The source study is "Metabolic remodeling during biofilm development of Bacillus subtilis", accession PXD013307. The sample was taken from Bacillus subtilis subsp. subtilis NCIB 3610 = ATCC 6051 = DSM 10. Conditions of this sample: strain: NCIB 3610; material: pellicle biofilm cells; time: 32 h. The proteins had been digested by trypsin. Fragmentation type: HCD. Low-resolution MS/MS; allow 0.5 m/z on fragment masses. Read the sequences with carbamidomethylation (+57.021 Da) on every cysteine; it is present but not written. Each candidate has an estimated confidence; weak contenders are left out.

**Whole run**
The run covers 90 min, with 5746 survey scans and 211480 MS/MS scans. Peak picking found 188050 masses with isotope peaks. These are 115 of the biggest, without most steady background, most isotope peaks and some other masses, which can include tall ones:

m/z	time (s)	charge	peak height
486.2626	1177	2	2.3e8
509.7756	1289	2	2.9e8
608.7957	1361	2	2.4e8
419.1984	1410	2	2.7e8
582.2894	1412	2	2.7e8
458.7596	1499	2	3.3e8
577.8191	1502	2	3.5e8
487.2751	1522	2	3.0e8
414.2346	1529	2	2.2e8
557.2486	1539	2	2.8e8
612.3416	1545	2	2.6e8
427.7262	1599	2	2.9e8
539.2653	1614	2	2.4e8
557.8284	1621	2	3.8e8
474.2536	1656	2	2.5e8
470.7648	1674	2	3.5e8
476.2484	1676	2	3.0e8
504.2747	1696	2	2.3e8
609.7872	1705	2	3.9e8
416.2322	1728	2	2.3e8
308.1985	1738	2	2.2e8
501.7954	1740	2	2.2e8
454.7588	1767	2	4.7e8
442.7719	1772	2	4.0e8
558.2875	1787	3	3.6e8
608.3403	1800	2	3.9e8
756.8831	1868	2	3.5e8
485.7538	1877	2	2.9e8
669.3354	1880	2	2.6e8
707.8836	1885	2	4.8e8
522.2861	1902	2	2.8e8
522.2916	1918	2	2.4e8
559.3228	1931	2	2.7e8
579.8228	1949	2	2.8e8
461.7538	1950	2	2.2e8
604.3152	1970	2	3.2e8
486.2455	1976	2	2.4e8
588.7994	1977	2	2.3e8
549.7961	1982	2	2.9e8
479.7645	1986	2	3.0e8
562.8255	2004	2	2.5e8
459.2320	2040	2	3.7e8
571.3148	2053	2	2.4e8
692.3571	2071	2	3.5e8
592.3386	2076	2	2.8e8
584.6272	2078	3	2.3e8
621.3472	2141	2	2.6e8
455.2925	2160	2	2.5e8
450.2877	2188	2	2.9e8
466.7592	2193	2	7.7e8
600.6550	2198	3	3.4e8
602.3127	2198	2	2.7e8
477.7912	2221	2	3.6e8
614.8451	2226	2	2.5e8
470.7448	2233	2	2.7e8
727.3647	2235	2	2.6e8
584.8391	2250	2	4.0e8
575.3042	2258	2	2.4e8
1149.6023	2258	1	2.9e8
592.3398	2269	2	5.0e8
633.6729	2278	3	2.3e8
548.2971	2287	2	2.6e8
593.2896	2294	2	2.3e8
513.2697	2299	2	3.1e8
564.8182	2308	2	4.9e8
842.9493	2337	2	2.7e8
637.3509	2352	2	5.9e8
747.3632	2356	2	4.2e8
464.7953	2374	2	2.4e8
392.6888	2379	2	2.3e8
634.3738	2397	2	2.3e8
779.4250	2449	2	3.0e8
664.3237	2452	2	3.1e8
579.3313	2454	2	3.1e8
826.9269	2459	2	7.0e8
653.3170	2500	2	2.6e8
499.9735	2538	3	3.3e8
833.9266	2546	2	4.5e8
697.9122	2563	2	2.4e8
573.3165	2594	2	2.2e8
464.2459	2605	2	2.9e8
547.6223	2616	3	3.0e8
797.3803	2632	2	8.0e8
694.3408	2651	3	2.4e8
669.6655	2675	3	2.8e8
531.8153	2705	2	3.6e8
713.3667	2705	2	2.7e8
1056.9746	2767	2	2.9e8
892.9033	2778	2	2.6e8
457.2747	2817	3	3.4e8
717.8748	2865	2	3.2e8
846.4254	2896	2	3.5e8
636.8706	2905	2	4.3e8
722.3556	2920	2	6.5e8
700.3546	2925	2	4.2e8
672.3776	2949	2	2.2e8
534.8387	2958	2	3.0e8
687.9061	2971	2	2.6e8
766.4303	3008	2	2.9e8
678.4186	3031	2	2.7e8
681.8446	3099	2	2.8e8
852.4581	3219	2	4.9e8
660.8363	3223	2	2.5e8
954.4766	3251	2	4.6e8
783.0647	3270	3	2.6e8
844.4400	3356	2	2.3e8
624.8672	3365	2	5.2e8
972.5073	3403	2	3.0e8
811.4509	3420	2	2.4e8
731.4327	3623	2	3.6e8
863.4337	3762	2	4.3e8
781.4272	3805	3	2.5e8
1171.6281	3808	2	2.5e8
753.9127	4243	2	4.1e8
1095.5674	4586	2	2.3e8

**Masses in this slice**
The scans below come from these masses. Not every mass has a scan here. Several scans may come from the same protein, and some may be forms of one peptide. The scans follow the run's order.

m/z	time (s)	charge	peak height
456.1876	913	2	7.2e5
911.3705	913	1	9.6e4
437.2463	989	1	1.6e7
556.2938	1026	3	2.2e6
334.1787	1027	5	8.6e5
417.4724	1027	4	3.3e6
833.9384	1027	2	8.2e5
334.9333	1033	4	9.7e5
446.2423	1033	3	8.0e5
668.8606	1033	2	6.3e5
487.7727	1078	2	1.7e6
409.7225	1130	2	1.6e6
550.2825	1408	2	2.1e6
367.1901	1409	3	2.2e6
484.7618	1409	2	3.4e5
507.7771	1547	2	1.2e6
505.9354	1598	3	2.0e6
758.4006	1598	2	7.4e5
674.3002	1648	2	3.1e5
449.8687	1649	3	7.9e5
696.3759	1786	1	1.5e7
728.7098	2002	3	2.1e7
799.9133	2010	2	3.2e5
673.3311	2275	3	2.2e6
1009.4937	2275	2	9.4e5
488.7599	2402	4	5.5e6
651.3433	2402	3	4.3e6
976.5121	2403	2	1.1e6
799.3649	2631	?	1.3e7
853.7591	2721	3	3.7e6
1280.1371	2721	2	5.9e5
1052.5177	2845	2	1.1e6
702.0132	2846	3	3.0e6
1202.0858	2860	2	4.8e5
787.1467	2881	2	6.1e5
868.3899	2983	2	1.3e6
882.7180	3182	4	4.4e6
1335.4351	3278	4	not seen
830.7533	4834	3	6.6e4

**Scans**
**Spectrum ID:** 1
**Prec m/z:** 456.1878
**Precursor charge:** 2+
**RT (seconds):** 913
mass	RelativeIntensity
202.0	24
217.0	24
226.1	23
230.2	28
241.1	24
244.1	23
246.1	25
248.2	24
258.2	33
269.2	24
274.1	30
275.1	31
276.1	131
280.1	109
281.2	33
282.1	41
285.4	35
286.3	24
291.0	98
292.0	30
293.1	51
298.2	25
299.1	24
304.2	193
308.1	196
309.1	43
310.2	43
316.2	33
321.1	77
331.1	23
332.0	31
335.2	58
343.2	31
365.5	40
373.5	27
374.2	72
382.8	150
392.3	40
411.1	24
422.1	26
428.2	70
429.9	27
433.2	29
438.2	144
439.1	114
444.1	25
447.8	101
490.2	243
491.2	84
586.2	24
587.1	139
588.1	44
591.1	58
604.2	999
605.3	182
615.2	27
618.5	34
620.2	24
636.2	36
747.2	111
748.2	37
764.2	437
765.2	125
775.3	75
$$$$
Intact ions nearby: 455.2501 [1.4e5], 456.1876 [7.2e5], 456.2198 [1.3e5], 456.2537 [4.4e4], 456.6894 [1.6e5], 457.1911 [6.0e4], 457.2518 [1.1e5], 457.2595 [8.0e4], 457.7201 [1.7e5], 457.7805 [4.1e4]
Call: FCNGEER
Est. probability: 99%
Close rivals: n/a
Source protein: Type II restriction enzyme BsuMI component YdiR (ydiR, O35025)
Peak identities: 280.1 (a(2)+), 291.0 (b(2)-NH3+), 304.2 (y(2)+), 308.1 (b(2)+), 382.8 (y(6)++), 422.1 (b(3)+), 433.2 (y(3)+), 490.2 (y(4)+), 491.2 (y(4)+ isotope), 586.2 (y(5)-H2O+), 587.1 (y(5)-NH3+), 588.1 (y(5)-NH3+ isotope), 591.1 (b(5)-NH3+), 604.2 (y(5)+), 605.3 (y(5)+ isotope), 747.2 (y(6)-NH3+), 748.2 (y(6)-NH3+ isotope), 764.2 (y(6)+), 765.2 (y(6)+ isotope)

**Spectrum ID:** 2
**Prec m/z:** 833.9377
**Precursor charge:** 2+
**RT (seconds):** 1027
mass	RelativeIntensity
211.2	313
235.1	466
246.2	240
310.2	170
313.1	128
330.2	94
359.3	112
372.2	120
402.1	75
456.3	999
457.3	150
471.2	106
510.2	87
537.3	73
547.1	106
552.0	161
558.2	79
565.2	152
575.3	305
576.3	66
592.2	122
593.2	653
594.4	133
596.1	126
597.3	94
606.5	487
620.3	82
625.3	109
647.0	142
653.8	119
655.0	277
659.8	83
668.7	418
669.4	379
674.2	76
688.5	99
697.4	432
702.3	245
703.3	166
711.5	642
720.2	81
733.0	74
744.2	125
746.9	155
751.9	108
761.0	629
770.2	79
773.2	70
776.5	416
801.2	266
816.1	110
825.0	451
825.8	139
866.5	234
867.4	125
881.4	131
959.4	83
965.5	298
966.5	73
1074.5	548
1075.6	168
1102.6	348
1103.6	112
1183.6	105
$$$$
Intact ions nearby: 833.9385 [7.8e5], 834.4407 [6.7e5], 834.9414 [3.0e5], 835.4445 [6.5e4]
Call: DSKPHHVSADHPLVK
Est. probability: 99%
Close rivals: n/a
Source protein: Putative dipeptidase YtjP (ytjP, O34944)
Peak identities: 246.2 (y(2)+), 313.1 (b(3)-H2O+), 359.3 (y(3)+), 456.3 (y(4)+), 457.3 (y(4)+ isotope), 537.3 (a(5)+), 547.1 (b(5)-H2O+), 552.0 (y(10)++), 565.2 (b(5)+), 575.3 (y(5)-H2O+), 593.2 (y(5)+), 594.4 (y(5)+ isotope), 606.5 (b(11)++), 620.3 (y(11)++), 668.7 (y(12)++), 702.3 (b(6)+), 711.5 (b(13)++), 733.0 (y(13)++), 761.0 (b(14)++), 773.2 (a(7)+), 776.5 (y(14)++), 801.2 (b(7)+), 825.0 (precursor-H2O++), 866.5 (y(8)+), 867.4 (y(8)+ isotope), 959.4 (b(9)+), 965.5 (y(9)+), 966.5 (y(9)+ isotope), 1074.5 (b(10)+), 1075.6 (b(10)+ isotope), 1102.6 (y(10)+), 1103.6 (y(10)+ isotope), 1183.6 (a(11)+)

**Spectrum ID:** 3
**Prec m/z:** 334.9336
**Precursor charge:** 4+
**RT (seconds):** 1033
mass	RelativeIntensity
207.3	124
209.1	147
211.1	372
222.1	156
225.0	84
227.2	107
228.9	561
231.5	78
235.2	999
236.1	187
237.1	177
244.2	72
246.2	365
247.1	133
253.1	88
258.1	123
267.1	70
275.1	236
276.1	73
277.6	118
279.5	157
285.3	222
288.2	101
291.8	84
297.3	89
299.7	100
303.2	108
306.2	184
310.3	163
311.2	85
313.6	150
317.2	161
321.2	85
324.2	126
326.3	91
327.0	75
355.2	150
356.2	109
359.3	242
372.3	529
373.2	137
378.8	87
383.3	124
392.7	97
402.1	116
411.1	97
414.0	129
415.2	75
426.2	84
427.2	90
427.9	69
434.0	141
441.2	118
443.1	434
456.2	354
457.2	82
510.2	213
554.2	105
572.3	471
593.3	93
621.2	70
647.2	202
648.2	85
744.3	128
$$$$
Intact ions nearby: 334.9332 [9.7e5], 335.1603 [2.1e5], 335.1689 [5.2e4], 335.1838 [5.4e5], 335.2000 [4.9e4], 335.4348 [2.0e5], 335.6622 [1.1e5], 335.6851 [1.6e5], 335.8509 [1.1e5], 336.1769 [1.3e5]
Against scan 2, the neutral mass is about 330.16 Da lighter. Recurring here: that scan's y(2)+, y(3)+, y(4)+ and y(5)+. Shifted by that mass, divided by the ion's charge: scan 2's b(5)+ to 235.2 (b(2)+ here), b(6)+ to 372.3 (b(3)+ here), b(11)++ to 441.2 (b(8)++ here).
Call: PHHVSADHPLVK
Est. probability: 99%
Close rivals: n/a
Source protein: Putative dipeptidase YtjP (ytjP, O34944)
Peak identities: 228.9 (y(4)++), 235.2 (b(2)+), 246.2 (y(2)+), 359.3 (y(3)+), 372.3 (b(3)+), 373.2 (b(3)+ isotope), 434.0 (y(8)++), 441.2 (b(8)++), 456.2 (y(4)+), 457.2 (y(4)+ isotope), 593.3 (y(5)+)

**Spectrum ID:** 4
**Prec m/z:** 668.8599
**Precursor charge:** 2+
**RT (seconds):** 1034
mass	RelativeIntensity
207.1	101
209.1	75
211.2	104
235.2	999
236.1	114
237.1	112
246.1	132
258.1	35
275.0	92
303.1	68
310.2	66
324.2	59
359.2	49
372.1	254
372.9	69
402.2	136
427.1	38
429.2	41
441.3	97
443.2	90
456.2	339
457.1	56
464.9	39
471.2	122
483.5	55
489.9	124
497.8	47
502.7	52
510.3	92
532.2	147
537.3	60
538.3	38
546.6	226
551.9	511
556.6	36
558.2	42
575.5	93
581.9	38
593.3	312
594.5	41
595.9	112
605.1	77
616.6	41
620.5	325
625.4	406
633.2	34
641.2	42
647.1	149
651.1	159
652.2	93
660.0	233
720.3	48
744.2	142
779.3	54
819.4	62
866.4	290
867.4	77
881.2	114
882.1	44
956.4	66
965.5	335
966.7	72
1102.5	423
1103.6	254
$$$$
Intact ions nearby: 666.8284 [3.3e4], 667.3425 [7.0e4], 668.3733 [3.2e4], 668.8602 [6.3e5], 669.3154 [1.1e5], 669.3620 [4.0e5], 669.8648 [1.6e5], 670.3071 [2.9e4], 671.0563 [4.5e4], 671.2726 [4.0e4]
Same neutral mass as scan 3, at another charge and at about the same time. Recurring here: that scan's b(2)+, b(3)+, b(8)++, y(2)+, y(3)+, y(4)+ and y(5)+.
Call: PHHVSADHPLVK
Est. probability: 99%
Close rivals: n/a
Source protein: Putative dipeptidase YtjP (ytjP, O34944)
Peak identities: 207.1 (a(2)+), 235.2 (b(2)+), 246.1 (y(2)+), 359.2 (y(3)+), 372.1 (b(3)+), 441.3 (b(8)++), 443.2 (a(4)+), 456.2 (y(4)+), 457.1 (y(4)+ isotope), 471.2 (b(4)+), 489.9 (b(9)++), 551.9 (y(10)++), 558.2 (b(5)+), 593.3 (y(5)+), 594.5 (y(5)+ isotope), 595.9 (b(11)++), 620.5 (y(11)++), 660.0 (precursor-H2O++), 744.2 (b(7)+), 866.4 (y(8)+), 867.4 (y(8)+ isotope), 965.5 (y(9)+), 966.7 (y(9)+ isotope), 1102.5 (y(10)+), 1103.6 (y(10)+ isotope)

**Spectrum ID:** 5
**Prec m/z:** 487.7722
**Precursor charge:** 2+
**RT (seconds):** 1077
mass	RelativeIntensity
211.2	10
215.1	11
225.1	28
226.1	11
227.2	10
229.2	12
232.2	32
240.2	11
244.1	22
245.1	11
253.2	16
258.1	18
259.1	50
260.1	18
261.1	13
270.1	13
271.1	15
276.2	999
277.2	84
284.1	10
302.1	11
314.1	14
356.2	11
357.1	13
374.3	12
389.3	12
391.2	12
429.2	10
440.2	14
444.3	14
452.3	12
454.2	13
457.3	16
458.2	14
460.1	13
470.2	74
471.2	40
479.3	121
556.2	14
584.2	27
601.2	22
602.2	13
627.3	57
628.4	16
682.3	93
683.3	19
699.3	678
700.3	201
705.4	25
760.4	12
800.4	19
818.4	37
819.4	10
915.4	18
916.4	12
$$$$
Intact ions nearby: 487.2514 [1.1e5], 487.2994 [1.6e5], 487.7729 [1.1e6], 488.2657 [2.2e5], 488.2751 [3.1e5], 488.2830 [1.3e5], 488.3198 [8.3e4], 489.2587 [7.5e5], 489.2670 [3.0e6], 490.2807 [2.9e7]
Call: RISNLDTR
Est. probability: 99%
Close rivals: n/a
Source protein: Type II restriction enzyme BsuMI component YdiR (ydiR, O35025)
Peak identities: 259.1 (y(2)-NH3+), 276.2 (y(2)+), 471.2 (b(4)+), 584.2 (b(5)+), 601.2 (y(5)-NH3+), 682.3 (b(6)-NH3+), 683.3 (b(6)-NH3+ isotope), 699.3 (b(6)+), 700.3 (b(6)+ isotope), 705.4 (y(6)+), 818.4 (y(7)+), 819.4 (y(7)+ isotope)

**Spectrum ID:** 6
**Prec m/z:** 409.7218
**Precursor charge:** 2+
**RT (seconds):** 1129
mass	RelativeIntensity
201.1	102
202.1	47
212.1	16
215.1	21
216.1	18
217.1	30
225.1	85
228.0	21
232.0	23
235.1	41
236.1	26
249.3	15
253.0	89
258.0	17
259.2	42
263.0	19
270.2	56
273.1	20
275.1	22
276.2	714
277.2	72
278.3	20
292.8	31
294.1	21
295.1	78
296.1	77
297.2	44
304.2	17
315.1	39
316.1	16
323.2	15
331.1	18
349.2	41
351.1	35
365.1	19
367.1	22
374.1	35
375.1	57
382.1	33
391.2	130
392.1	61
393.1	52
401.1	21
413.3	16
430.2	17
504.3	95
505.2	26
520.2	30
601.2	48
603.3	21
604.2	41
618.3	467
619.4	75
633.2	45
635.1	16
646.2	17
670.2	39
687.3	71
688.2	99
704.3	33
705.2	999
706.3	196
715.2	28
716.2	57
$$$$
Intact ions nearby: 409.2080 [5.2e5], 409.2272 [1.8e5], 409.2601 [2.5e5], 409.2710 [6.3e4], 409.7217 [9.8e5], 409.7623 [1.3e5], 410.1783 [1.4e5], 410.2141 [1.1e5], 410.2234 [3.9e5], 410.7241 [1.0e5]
Compared with scan 5, the neutral mass is about 156.10 Da lighter. The peaks in common include that scan's y(2)+ and y(6)+. Shifted by that mass: that scan's b(4)+ to 315.1 (b(3)+ here).
Call: ISNLDTR
Est. probability: 99%
Close rivals: n/a
Source protein: Type II restriction enzyme BsuMI component YdiR (ydiR, O35025)
Peak identities: 201.1 (b(2)+), 253.0 (y(4)++), 259.2 (y(2)-NH3+), 276.2 (y(2)+), 315.1 (b(3)+), 391.2 (y(3)+), 504.3 (y(4)+), 505.2 (y(4)+ isotope), 618.3 (y(5)+), 619.4 (y(5)+ isotope), 688.2 (y(6)-NH3+), 705.2 (y(6)+), 706.3 (y(6)+ isotope)

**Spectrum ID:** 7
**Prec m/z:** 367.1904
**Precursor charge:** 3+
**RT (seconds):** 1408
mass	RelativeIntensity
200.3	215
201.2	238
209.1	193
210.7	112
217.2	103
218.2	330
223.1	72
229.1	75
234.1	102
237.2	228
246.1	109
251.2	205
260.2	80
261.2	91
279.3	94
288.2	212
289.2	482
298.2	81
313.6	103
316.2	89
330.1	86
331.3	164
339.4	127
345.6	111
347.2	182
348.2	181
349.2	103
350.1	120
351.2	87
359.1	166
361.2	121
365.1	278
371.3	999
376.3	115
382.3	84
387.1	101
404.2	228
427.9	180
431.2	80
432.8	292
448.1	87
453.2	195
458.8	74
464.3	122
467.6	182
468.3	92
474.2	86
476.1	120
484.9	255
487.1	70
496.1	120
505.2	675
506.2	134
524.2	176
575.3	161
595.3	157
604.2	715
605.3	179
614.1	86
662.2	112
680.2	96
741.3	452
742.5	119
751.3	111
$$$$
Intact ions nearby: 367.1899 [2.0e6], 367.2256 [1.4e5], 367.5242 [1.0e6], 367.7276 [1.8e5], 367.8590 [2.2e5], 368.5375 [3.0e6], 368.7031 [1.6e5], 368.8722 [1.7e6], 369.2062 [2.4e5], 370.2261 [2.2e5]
Call: MNIHVTDAAK
Est. probability: 99%
Close rivals: n/a
Source protein: Uncharacterized protein YqkB (yqkB, P54565)
Peak identities: 218.2 (y(2)+), 229.1 (b(2)-NH3+), 246.1 (b(2)+), 289.2 (y(3)+), 298.2 (b(5)++), 359.1 (b(3)+), 371.3 (y(7)++), 387.1 (y(4)-NH3+), 404.2 (y(4)+), 427.9 (y(8)++), 484.9 (y(9)++), 487.1 (y(5)-H2O+), 496.1 (b(4)+), 505.2 (y(5)+), 506.2 (y(5)+ isotope), 595.3 (b(5)+), 604.2 (y(6)+), 605.3 (y(6)+ isotope), 741.3 (y(7)+)

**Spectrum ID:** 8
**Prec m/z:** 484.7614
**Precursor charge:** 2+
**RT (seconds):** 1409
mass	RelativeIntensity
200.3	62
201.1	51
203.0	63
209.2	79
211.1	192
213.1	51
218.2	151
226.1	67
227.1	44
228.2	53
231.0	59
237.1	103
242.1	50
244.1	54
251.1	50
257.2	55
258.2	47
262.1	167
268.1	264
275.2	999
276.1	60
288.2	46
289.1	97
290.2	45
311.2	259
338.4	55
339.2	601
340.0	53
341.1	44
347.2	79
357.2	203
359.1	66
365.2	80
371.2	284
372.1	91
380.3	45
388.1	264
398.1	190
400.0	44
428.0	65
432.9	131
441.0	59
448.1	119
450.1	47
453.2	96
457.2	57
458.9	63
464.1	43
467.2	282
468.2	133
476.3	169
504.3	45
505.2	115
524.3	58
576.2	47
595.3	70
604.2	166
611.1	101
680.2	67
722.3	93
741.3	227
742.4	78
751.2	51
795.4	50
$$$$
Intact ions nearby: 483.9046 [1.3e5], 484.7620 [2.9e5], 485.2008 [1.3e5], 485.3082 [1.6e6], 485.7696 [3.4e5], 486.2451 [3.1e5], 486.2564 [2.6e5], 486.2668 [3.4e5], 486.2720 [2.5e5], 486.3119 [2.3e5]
Compared with scan 7, the neutral mass is about 131.04 Da lighter. Shared peaks include that scan's y(2)+, y(3)+, y(5)+, y(6)+, y(7)+ and y(7)++. Shifted by that mass: that scan's b(4)+ to 365.2 (b(3)+ here), b(5)+ to 464.1 (b(4)+ here).
Call: NIHVTDAAK
Est. probability: 99%
Close rivals: n/a
Source protein: Uncharacterized protein YqkB (yqkB, P54565)
Peak identities: 211.1 (b(2)-NH3+), 218.2 (y(2)+), 289.1 (y(3)+), 347.2 (b(3)-H2O+), 365.2 (b(3)+), 371.2 (y(7)++), 464.1 (b(4)+), 505.2 (y(5)+), 604.2 (y(6)+), 680.2 (b(6)+), 741.3 (y(7)+), 742.4 (y(7)+ isotope), 751.2 (b(7)+)

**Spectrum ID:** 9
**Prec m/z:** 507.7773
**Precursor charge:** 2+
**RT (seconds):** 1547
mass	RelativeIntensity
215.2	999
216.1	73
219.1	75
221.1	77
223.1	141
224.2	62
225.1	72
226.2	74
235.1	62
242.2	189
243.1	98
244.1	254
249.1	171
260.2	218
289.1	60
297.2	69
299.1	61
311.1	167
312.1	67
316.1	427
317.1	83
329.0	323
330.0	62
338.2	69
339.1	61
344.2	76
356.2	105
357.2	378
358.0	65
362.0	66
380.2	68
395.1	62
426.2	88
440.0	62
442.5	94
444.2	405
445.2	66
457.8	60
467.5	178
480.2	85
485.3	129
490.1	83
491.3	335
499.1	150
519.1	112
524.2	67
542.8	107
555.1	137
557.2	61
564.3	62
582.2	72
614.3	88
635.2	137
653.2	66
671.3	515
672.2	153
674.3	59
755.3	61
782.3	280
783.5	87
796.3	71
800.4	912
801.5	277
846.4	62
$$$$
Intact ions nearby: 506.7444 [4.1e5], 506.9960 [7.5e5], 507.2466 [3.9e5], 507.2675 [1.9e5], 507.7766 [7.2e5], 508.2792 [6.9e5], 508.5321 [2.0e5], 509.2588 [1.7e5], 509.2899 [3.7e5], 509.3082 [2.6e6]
Call: TLEGGLKPAE
Est. probability: 99%
Close rivals: n/a
Source protein: Small, acid-soluble spore protein I (sspI, P94537)
Peak identities: 215.2 (b(2)+), 219.1 (y(2)+), 316.1 (y(3)+ or a(3)+), 344.2 (b(3)+), 426.2 (y(4)-H2O+), 440.0 (b(5)-H2O+), 444.2 (y(4)+), 445.2 (y(4)+ isotope), 499.1 (precursor-H2O++), 557.2 (y(5)+), 614.3 (y(6)+), 653.2 (y(7)-H2O+), 671.3 (y(7)+), 672.2 (y(7)+ isotope), 782.3 (y(8)-H2O+), 783.5 (y(8)-H2O+ isotope), 796.3 (b(8)+), 800.4 (y(8)+), 801.5 (y(8)+ isotope)

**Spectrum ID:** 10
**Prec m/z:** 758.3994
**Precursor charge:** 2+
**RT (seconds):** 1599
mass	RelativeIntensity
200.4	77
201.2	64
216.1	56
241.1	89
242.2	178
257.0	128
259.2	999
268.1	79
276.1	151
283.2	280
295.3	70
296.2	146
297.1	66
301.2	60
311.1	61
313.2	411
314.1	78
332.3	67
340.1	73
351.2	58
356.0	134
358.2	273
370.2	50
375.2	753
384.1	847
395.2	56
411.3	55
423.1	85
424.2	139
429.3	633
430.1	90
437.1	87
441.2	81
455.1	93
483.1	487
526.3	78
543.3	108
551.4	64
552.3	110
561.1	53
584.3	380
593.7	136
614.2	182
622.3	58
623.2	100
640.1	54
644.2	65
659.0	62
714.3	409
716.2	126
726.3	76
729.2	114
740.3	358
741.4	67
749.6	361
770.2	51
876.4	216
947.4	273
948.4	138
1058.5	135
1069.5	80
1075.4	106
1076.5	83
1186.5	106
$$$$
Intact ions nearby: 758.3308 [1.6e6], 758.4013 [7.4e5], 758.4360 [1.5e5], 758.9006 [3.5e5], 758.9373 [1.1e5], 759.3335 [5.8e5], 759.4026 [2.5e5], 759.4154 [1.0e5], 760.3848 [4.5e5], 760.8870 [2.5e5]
Call: QALQQAFDANPGKK
Est. probability: 99%
Close rivals: n/a
Source protein: Uncharacterized protein YqkB (yqkB, P54565)
Peak identities: 295.3 (b(3)-H2O+), 296.2 (b(3)-NH3+), 313.2 (b(3)+), 332.3 (y(3)+), 411.3 (y(4)-H2O+), 423.1 (b(4)-H2O+), 424.2 (b(4)-NH3+), 429.3 (y(4)+), 430.1 (y(4)+ isotope), 441.2 (b(4)+), 526.3 (y(5)-NH3+), 543.3 (y(5)+), 551.4 (b(5)-H2O+), 552.3 (b(5)-NH3+), 614.2 (y(6)+), 622.3 (b(6)-H2O+), 623.2 (b(6)-NH3+), 659.0 (y(12)++), 729.2 (y(7)+), 749.6 (precursor-H2O++), 876.4 (y(8)+), 947.4 (y(9)+), 948.4 (y(9)+ isotope), 1058.5 (y(10)-NH3+), 1069.5 (b(10)-H2O+), 1075.4 (y(10)+), 1076.5 (y(10)+ isotope), 1186.5 (y(11)-NH3+)

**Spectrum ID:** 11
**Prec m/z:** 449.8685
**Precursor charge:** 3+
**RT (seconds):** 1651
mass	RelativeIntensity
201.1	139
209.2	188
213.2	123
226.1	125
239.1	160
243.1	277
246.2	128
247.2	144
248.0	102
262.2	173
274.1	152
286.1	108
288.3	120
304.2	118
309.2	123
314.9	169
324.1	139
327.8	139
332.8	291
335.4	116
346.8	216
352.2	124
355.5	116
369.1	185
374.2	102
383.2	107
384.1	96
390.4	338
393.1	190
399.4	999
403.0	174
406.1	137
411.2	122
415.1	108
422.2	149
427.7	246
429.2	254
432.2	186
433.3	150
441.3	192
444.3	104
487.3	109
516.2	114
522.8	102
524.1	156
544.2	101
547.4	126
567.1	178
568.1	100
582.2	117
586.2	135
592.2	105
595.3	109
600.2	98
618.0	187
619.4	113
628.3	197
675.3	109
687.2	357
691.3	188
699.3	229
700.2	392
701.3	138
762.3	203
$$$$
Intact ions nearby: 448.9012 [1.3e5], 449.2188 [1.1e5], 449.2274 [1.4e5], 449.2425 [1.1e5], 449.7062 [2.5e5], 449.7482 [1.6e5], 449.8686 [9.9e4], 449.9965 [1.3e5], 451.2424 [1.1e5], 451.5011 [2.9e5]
Call: ITHLDDEMMDK
Est. probability: 90%
Close rivals: n/a
Source protein: Endoribonuclease EndoA (ndoA, P96622)
Peak identities: 262.2 (y(2)+), 352.2 (b(3)+), 393.1 (y(3)+), 524.1 (y(4)+), 618.0 (y(10)++)

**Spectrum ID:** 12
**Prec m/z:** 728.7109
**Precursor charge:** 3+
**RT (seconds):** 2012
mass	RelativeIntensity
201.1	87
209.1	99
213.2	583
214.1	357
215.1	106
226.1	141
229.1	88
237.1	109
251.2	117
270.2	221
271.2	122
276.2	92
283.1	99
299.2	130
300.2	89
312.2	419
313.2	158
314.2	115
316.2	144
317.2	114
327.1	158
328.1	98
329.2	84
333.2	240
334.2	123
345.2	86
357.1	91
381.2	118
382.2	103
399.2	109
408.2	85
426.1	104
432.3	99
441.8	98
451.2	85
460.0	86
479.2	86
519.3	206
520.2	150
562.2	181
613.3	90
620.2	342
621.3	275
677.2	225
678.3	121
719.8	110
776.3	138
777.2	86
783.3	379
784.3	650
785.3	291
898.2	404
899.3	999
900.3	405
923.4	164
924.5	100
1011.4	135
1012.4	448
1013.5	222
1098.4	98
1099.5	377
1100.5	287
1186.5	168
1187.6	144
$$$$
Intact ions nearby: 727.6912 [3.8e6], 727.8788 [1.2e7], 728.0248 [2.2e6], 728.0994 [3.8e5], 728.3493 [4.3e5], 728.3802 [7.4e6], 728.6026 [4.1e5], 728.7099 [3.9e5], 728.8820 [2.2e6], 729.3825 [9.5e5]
Call: GNKVDVVKGEAYFVDSNSVR as its M+1 isotope
Est. probability: 85%
Close rivals: n/a
Source protein: Dihydrolipoyl dehydrogenase (pdhD, P21880)
Peak identities: 283.1 (b(3)-NH3+), 381.2 (b(4)-H2O+), 399.2 (b(4)+), 562.2 (y(5)+), 613.3 (b(6)+), 677.2 (y(6)+), 678.3 (y(6)+ isotope), 776.3 (y(7)+), 777.2 (y(7)+ isotope), 923.4 (y(8)+), 924.5 (y(8)+ isotope)

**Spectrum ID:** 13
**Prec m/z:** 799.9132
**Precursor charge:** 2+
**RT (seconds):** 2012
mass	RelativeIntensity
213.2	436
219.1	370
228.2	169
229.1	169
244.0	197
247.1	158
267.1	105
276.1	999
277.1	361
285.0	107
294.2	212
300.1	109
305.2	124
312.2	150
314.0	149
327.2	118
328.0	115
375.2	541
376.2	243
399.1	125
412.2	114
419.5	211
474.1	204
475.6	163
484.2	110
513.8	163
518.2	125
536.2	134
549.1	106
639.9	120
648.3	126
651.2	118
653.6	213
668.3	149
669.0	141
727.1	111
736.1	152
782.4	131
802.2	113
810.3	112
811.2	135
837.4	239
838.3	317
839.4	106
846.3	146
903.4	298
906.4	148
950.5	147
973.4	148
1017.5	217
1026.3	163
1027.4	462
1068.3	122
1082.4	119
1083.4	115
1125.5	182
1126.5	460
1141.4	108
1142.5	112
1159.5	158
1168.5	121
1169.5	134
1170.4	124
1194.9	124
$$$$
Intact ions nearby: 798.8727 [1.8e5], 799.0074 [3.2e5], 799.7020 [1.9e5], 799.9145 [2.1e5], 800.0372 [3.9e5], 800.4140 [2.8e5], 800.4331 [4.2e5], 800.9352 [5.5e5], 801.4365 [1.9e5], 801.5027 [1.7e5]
Call: FVQVVTDKFSGDTR
Est. probability: 90%
Close rivals: n/a
Source protein: Putative dipeptidase YtjP (ytjP, O34944)
Peak identities: 219.1 (a(2)+), 247.1 (b(2)+), 276.1 (y(2)+), 375.2 (b(3)+), 513.8 (y(9)++), 518.2 (y(5)-NH3+), 810.3 (y(7)+), 1026.3 (y(9)+), 1125.5 (y(10)+)

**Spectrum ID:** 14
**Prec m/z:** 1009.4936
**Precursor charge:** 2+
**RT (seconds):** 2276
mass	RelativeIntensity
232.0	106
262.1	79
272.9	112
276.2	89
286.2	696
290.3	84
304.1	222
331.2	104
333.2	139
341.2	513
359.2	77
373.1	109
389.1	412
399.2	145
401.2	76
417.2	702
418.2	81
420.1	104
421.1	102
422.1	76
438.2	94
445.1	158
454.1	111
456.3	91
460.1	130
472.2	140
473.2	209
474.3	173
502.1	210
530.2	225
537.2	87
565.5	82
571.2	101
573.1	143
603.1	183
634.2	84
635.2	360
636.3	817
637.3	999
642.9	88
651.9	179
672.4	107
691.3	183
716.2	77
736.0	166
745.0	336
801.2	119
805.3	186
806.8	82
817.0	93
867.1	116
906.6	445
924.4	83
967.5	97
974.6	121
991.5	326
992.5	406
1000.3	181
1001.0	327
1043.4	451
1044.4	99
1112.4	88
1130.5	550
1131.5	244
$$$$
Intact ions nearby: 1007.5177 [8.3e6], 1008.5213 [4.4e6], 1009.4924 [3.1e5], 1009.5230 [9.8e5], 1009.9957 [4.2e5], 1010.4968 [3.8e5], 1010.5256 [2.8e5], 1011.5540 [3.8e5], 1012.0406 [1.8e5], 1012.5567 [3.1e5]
Call: IGDMIWTASHTNGSSAITR
Est. probability: 99%
Close rivals: n/a
Source protein: Type II restriction enzyme BsuMI component YdiR (ydiR, O35025)
Peak identities: 276.2 (y(2)+), 286.2 (b(3)+), 389.1 (y(3)+), 399.2 (b(4)-H2O+), 417.2 (b(4)+), 418.2 (b(4)+ isotope), 460.1 (y(4)+), 502.1 (a(5)+), 530.2 (b(5)+), 634.2 (y(6)+), 651.9 (y(13)++), 691.3 (y(7)+), 716.2 (b(6)+), 745.0 (y(14)++), 805.3 (y(8)+), 867.1 (y(16)++), 906.6 (y(9)+), 924.4 (y(17)++), 1000.3 (precursor-H2O++), 1043.4 (y(10)+), 1044.4 (y(10)+ isotope), 1112.4 (b(10)+), 1130.5 (y(11)+), 1131.5 (y(11)+ isotope)

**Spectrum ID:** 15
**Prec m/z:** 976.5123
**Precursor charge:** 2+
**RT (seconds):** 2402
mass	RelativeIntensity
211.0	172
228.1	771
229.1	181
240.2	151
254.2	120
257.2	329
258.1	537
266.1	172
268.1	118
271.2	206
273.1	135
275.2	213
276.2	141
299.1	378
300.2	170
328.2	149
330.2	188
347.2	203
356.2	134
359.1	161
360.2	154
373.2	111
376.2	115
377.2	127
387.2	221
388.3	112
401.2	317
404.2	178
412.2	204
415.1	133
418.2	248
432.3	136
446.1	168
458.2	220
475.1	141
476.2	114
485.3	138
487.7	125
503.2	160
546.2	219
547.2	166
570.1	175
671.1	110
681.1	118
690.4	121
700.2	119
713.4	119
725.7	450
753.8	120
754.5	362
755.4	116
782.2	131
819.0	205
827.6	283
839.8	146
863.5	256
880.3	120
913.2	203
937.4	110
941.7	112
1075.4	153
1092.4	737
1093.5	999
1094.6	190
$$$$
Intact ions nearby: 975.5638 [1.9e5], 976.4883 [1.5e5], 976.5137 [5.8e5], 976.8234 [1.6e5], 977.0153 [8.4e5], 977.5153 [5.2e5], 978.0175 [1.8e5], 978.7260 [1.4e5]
Call: AGVAFGPLFPGRPDSAHQK
Est. probability: 99%
Close rivals: n/a
Source protein: Putative dipeptidase YtjP (ytjP, O34944)
Peak identities: 228.1 (b(3)+), 257.2 (y(2)-H2O+), 258.1 (y(2)-NH3+), 271.2 (a(4)+), 275.2 (y(2)+), 299.1 (b(4)+), 412.2 (y(3)+), 418.2 (a(5)+), 446.1 (b(5)+), 475.1 (a(6)+), 485.3 (b(6)-H2O+), 503.2 (b(6)+), 570.1 (y(5)+), 713.4 (b(8)+), 725.7 (y(13)++), 753.8 (y(14)++), 782.2 (y(7)+), 827.6 (y(15)++), 1092.4 (y(10)+)

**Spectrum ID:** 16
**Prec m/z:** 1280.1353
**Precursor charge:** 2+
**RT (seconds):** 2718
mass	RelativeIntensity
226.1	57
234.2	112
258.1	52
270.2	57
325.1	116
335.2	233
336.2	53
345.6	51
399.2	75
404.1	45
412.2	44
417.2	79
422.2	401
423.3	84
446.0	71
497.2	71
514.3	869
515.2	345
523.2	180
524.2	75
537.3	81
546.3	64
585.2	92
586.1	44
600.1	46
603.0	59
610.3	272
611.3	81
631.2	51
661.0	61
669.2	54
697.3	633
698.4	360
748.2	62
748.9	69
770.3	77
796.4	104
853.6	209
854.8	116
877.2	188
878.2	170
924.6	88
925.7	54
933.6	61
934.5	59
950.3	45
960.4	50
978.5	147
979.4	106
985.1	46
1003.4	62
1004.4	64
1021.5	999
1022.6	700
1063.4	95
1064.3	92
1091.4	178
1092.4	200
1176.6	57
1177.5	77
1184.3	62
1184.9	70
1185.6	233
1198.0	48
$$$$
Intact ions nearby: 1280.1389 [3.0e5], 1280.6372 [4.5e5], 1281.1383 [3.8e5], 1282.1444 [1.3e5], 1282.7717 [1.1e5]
Call: RLEDAYETLLGNYPAGVSSTSTSK
Est. probability: 99%
Close rivals: n/a
Source protein: Type II restriction enzyme BsuMI component YdiR (ydiR, O35025)
Peak identities: 234.2 (y(2)+), 270.2 (b(2)+), 335.2 (y(3)+), 399.2 (b(3)+), 404.1 (y(4)-H2O+), 422.2 (y(4)+), 423.3 (y(4)+ isotope), 497.2 (b(4)-NH3+), 514.3 (b(4)+), 515.2 (b(4)+ isotope), 523.2 (y(5)+), 524.2 (y(5)+ isotope), 585.2 (b(5)+), 586.1 (b(5)+ isotope), 610.3 (y(6)+), 611.3 (y(6)+ isotope), 697.3 (y(7)+), 698.4 (y(7)+ isotope), 796.4 (y(8)+), 924.6 (y(10)+), 925.7 (y(10)+ isotope), 960.4 (b(8)-H2O+), 978.5 (b(8)+), 979.4 (b(8)+ isotope), 1003.4 (y(11)-H2O+), 1004.4 (y(11)-NH3+), 1021.5 (y(11)+), 1022.6 (y(11)+ isotope), 1091.4 (b(9)+), 1176.6 (a(10)+)

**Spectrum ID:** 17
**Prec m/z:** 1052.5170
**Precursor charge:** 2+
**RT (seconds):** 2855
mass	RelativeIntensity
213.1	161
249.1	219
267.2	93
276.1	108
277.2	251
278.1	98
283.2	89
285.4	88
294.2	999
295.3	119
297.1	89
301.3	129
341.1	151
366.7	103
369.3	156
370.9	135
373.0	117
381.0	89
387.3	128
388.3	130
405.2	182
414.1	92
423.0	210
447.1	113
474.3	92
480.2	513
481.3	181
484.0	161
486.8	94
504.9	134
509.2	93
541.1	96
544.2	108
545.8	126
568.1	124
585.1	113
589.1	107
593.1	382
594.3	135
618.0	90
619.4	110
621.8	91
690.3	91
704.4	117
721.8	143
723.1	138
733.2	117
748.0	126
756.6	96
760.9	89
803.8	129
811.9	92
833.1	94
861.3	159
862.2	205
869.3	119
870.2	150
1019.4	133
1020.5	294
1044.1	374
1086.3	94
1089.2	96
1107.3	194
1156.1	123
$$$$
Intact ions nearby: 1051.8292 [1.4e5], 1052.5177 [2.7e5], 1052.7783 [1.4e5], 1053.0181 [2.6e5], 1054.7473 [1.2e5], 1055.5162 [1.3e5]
Call: VIRDTFESASEFELGEFK
Est. probability: 99%
Close rivals: n/a
Source protein: Putative dipeptidase YtjP (ytjP, O34944)
Peak identities: 213.1 (b(2)+), 276.1 (y(2)-H2O+), 294.2 (y(2)+), 341.1 (a(3)+), 369.3 (b(3)+), 423.0 (y(3)+), 480.2 (y(4)+), 481.3 (y(4)+ isotope), 484.0 (b(4)+), 585.1 (b(5)+), 593.1 (y(5)+), 594.3 (y(5)+ isotope), 704.4 (a(6)+ or y(6)-H2O+), 861.3 (b(7)+), 869.3 (y(7)+), 1019.4 (b(9)+)

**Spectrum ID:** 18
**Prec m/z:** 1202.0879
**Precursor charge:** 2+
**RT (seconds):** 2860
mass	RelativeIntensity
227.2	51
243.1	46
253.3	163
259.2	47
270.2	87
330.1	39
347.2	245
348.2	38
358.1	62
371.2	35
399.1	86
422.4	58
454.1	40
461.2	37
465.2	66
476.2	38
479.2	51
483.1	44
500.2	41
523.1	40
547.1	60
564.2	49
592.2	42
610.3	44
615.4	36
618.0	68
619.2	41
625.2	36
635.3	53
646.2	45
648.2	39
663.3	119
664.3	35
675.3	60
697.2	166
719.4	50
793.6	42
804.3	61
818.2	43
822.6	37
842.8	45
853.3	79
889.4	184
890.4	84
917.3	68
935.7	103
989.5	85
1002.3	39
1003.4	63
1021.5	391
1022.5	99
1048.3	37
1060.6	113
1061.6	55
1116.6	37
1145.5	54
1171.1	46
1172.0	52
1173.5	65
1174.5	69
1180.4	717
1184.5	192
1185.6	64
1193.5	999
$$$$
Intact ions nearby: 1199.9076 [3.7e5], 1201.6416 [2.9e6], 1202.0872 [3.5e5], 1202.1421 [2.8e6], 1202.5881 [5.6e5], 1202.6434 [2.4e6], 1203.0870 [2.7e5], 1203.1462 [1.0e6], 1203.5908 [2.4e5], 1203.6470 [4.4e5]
Compared with scan 16, the neutral mass is about 156.09 Da lighter. Shared peaks include that scan's y(6)+, y(7)+ and y(11)+. Shifted by that mass: scan 16's b(3)+ to 243.1 (b(2)+ here), b(4)+ to 358.1 (b(3)+ here).
Call: LEDAYETLLGNYPAGVSSTSTSK
Est. probability: 99%
Close rivals: n/a
Source protein: Type II restriction enzyme BsuMI component YdiR (ydiR, O35025)
Peak identities: 243.1 (b(2)+), 330.1 (a(3)+), 358.1 (b(3)+), 564.2 (a(5)+), 592.2 (b(5)+), 610.3 (y(6)+), 697.2 (y(7)+), 804.3 (b(7)-H2O+), 853.3 (y(9)+), 917.3 (b(8)-H2O+), 1003.4 (y(11)-H2O+), 1021.5 (y(11)+), 1022.5 (y(11)+ isotope), 1145.5 (y(22)++), 1184.5 (y(12)+), 1185.6 (y(12)+ isotope), 1193.5 (precursor-H2O++)

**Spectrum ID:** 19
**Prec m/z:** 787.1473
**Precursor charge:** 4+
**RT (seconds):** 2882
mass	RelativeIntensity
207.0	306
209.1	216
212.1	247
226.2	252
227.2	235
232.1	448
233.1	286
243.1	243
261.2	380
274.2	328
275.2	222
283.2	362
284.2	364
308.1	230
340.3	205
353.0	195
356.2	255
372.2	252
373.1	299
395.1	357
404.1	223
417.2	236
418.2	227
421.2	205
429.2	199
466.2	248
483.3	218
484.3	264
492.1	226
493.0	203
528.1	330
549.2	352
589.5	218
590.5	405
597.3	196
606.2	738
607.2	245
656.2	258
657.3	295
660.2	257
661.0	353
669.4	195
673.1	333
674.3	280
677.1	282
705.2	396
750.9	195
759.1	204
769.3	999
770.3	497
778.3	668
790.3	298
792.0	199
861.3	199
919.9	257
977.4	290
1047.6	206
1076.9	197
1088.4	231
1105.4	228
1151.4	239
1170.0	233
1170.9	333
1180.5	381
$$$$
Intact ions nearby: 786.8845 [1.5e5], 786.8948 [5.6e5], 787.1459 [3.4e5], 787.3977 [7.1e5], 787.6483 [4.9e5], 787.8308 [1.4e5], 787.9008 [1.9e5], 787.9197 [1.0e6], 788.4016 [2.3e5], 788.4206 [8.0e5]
Call: HAVIANVTGNNQEQLEHTIVDAIQSGEEK as its M+1 isotope
Est. probability: 90%
Close rivals: n/a
Source protein: Small, acid-soluble spore protein I (sspI, P94537)
Peak identities: 209.1 (b(2)+), 308.1 (b(3)+), 353.0 (b(7)++), 404.1 (b(8)++ or b(4)-NH3+), 421.2 (b(4)+), 492.1 (b(5)+), 549.2 (y(5)+), 606.2 (b(6)+), 607.2 (b(6)+ isotope), 660.2 (y(6)-NH3+), 677.1 (y(6)+), 705.2 (b(7)+), 778.3 (y(14)++), 790.3 (y(7)+), 861.3 (y(8)+), 977.4 (b(10)+), 1170.0 (y(21)++)

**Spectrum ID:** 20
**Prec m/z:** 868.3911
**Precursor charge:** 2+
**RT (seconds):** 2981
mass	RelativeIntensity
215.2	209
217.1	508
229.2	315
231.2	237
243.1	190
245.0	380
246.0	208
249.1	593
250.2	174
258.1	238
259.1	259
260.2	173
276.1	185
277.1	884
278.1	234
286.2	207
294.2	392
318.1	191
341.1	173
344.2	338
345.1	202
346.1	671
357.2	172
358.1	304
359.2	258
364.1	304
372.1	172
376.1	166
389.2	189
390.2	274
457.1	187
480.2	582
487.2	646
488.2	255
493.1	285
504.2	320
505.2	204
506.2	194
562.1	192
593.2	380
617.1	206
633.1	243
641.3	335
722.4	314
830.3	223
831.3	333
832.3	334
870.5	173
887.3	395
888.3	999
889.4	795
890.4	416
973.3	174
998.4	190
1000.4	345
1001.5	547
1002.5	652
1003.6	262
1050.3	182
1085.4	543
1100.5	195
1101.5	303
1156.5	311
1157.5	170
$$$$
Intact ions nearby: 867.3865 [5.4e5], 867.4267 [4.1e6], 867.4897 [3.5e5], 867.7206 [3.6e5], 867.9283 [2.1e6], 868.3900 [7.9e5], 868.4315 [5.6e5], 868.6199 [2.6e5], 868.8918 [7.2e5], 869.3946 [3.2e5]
Against scan 17, this peptide measures about 368.25 Da lighter. Recurring here: scan 17's y(2)+, y(4)+ and y(5)+. Moved by the same mass: that scan's b(5)+ to 217.1 (b(2)+ here), b(7)+ to 493.1 (b(4)+ here).
Call: DTFESASEFELGEFK
Est. probability: 99%
Close rivals: n/a
Source protein: Putative dipeptidase YtjP (ytjP, O34944)
Peak identities: 217.1 (b(2)+), 276.1 (y(2)-H2O+), 294.2 (y(2)+), 346.1 (b(3)-H2O+), 364.1 (b(3)+), 480.2 (y(4)+), 493.1 (b(4)+), 562.1 (b(5)-H2O+), 593.2 (y(5)+), 633.1 (b(6)-H2O+), 722.4 (y(6)+), 998.4 (y(8)+), 1085.4 (y(9)+), 1156.5 (y(10)+), 1157.5 (y(10)+ isotope)

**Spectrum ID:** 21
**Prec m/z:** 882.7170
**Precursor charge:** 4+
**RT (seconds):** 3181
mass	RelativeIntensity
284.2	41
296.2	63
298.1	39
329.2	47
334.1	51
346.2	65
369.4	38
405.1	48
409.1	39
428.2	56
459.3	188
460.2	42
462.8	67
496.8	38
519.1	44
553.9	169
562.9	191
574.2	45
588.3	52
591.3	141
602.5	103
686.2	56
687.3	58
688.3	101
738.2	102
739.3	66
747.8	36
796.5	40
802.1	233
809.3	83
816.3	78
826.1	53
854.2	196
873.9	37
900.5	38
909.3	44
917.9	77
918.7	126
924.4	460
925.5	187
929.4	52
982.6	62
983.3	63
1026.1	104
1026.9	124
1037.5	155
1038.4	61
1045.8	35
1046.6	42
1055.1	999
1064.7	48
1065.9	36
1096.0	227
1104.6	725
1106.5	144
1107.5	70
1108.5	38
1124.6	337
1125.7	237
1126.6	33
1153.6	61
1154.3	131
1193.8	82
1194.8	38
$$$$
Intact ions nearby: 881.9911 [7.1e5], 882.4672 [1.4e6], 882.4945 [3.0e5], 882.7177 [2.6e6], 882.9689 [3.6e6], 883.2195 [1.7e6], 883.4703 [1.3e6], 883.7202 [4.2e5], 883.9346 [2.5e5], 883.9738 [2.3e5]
Call: RGDVYFADLSPVVGSEQGGVRPVLVIQNDIGNR as its M+1 isotope
Est. probability: 50%
Close rivals: RGDVYFADLSPVVGSEQ(deam)GGVRPVLVIQNDIGNR (20%)
Source protein: Endoribonuclease EndoA (ndoA, P96622), if the peptide is right
Peak identities under the best match: 296.2 (b(5)++), 346.2 (y(3)+), 428.2 (b(4)+), 459.3 (y(4)+), 460.2 (y(4)+ isotope), 462.8 (b(8)++), 553.9 (b(10)-H2O++), 562.9 (b(10)++), 591.3 (b(5)+), 688.3 (y(6)+), 738.2 (b(6)+), 802.1 (y(23)+++), 809.3 (b(7)+), 816.3 (y(7)+), 854.2 (y(16)++), 917.9 (y(17)++), 924.4 (b(8)+), 925.5 (b(8)+ isotope), 929.4 (y(8)+), 982.6 (y(18)++), 1026.1 (y(19)++), 1037.5 (b(9)+), 1038.4 (b(9)+ isotope), 1055.1 (y(20)++), 1096.0 (b(21)++), 1106.5 (b(10)-H2O+), 1153.6 (y(22)++), 1193.8 (b(23)++ or y(23)-NH3++)

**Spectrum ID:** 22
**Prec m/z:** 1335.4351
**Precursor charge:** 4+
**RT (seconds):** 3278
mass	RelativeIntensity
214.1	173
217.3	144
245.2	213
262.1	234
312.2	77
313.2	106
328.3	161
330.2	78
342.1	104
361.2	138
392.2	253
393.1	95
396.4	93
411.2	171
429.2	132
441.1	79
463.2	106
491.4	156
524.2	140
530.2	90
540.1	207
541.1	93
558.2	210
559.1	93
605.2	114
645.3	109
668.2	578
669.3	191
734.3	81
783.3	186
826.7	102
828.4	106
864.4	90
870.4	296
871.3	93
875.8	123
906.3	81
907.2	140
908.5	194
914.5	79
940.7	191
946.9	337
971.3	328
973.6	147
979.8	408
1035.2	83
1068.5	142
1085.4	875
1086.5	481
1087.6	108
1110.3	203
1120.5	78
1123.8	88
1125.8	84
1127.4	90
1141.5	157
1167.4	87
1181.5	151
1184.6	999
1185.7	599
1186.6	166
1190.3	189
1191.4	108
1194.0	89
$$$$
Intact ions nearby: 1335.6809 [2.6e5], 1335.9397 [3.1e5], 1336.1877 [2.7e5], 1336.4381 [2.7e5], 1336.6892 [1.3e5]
Call: none found

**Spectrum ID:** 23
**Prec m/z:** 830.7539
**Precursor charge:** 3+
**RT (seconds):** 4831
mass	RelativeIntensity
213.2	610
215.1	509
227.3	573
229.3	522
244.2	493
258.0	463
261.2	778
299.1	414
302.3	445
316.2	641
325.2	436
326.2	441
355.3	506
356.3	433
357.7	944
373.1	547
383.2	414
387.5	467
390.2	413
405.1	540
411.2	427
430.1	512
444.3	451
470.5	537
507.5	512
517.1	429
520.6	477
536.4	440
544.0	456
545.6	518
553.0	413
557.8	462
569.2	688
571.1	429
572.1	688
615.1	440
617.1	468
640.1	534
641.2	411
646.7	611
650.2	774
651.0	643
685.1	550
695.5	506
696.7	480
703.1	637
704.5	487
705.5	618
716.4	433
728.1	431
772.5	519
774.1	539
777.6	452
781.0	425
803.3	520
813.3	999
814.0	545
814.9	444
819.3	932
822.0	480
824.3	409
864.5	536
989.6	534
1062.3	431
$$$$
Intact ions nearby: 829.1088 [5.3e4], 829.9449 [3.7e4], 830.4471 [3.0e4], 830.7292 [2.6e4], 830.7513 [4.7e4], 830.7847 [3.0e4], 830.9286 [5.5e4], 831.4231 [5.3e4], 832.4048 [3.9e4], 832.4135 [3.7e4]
Call: KLDIDCEDEISGELTLNVGTLR
Est. probability: 90%
Close rivals: n/a
Source protein: Putative dipeptidase YtjP (ytjP, O34944)
Peak identities: 470.5 (b(4)+), 545.6 (y(5)+), 772.5 (y(7)+), 989.6 (b(8)+)

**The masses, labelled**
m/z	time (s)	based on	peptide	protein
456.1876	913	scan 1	FCNGEER	ydiR
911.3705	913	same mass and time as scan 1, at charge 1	FCNGEER	ydiR
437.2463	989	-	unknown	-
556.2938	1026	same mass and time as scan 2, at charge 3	DSKPHHVSADHPLVK	ytjP
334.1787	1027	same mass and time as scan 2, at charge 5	DSKPHHVSADHPLVK	ytjP
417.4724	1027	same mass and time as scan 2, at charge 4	DSKPHHVSADHPLVK	ytjP
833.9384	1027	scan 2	DSKPHHVSADHPLVK	ytjP
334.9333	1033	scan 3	PHHVSADHPLVK	ytjP
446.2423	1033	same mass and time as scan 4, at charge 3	PHHVSADHPLVK	ytjP
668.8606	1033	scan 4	PHHVSADHPLVK	ytjP
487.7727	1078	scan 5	RISNLDTR	ydiR
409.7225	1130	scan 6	ISNLDTR	ydiR
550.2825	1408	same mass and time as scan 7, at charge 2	MNIHVTDAAK	yqkB
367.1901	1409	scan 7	MNIHVTDAAK	yqkB
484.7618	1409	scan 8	NIHVTDAAK	yqkB
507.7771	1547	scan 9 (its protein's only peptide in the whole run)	TLEGGLKPAE	sspI (rests on one peptide)
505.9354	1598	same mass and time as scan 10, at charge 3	QALQQAFDANPGKK	yqkB
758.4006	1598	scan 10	QALQQAFDANPGKK	yqkB
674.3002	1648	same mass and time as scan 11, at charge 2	ITHLDDEMMDK	ndoA
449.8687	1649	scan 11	ITHLDDEMMDK	ndoA
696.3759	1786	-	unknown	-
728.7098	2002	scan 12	GNKVDVVKGEAYFVDSNSVR as its M+1 isotope	pdhD
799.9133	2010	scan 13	FVQVVTDKFSGDTR	ytjP
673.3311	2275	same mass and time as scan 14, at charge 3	IGDMIWTASHTNGSSAITR	ydiR
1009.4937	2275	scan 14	IGDMIWTASHTNGSSAITR	ydiR
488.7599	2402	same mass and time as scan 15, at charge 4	AGVAFGPLFPGRPDSAHQK	ytjP
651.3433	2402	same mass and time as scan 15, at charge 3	AGVAFGPLFPGRPDSAHQK	ytjP
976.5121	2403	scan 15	AGVAFGPLFPGRPDSAHQK	ytjP
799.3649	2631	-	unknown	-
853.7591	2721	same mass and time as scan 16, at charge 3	RLEDAYETLLGNYPAGVSSTSTSK	ydiR
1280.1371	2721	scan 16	RLEDAYETLLGNYPAGVSSTSTSK	ydiR
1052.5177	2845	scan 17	VIRDTFESASEFELGEFK	ytjP
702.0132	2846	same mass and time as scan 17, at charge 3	VIRDTFESASEFELGEFK	ytjP
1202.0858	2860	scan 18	LEDAYETLLGNYPAGVSSTSTSK	ydiR
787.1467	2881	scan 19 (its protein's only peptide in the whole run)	HAVIANVTGNNQEQLEHTIVDAIQSGEEK as its M+1 isotope	sspI (rests on one peptide)
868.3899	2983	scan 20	DTFESASEFELGEFK	ytjP
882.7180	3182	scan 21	RGDVYFADLSPVVGSEQGGVRPVLVIQNDIGNR as its M+1 isotope (uncertain)	ndoA, if the peptide is right
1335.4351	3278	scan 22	unknown	-
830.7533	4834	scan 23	KLDIDCEDEISGELTLNVGTLR	ytjP

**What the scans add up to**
- Scans 1, 5, 6, 14, 16 and 18: 6 peptides of Type II restriction enzyme BsuMI component YdiR (ydiR, O35025). These scans cover residues 6-29, 56-63, 109-115 and 215-233 of its 313 residues.
- Scans 2, 3, 4, 13, 15, 17, 20 and 23: 7 peptides of Putative dipeptidase YtjP (ytjP, O34944). These scans cover residues 298-311, 314-335, 358-390 and 420-438 of its 463 residues.
- Scans 7, 8 and 10: 3 peptides of Uncharacterized protein YqkB (yqkB, P54565). These scans cover residues 1-24 of its 107 residues.
- Scans 9 and 19: 2 peptides of Small, acid-soluble spore protein I (sspI, P94537). These scans cover residues 7-35 and 62-71 of its 71 residues.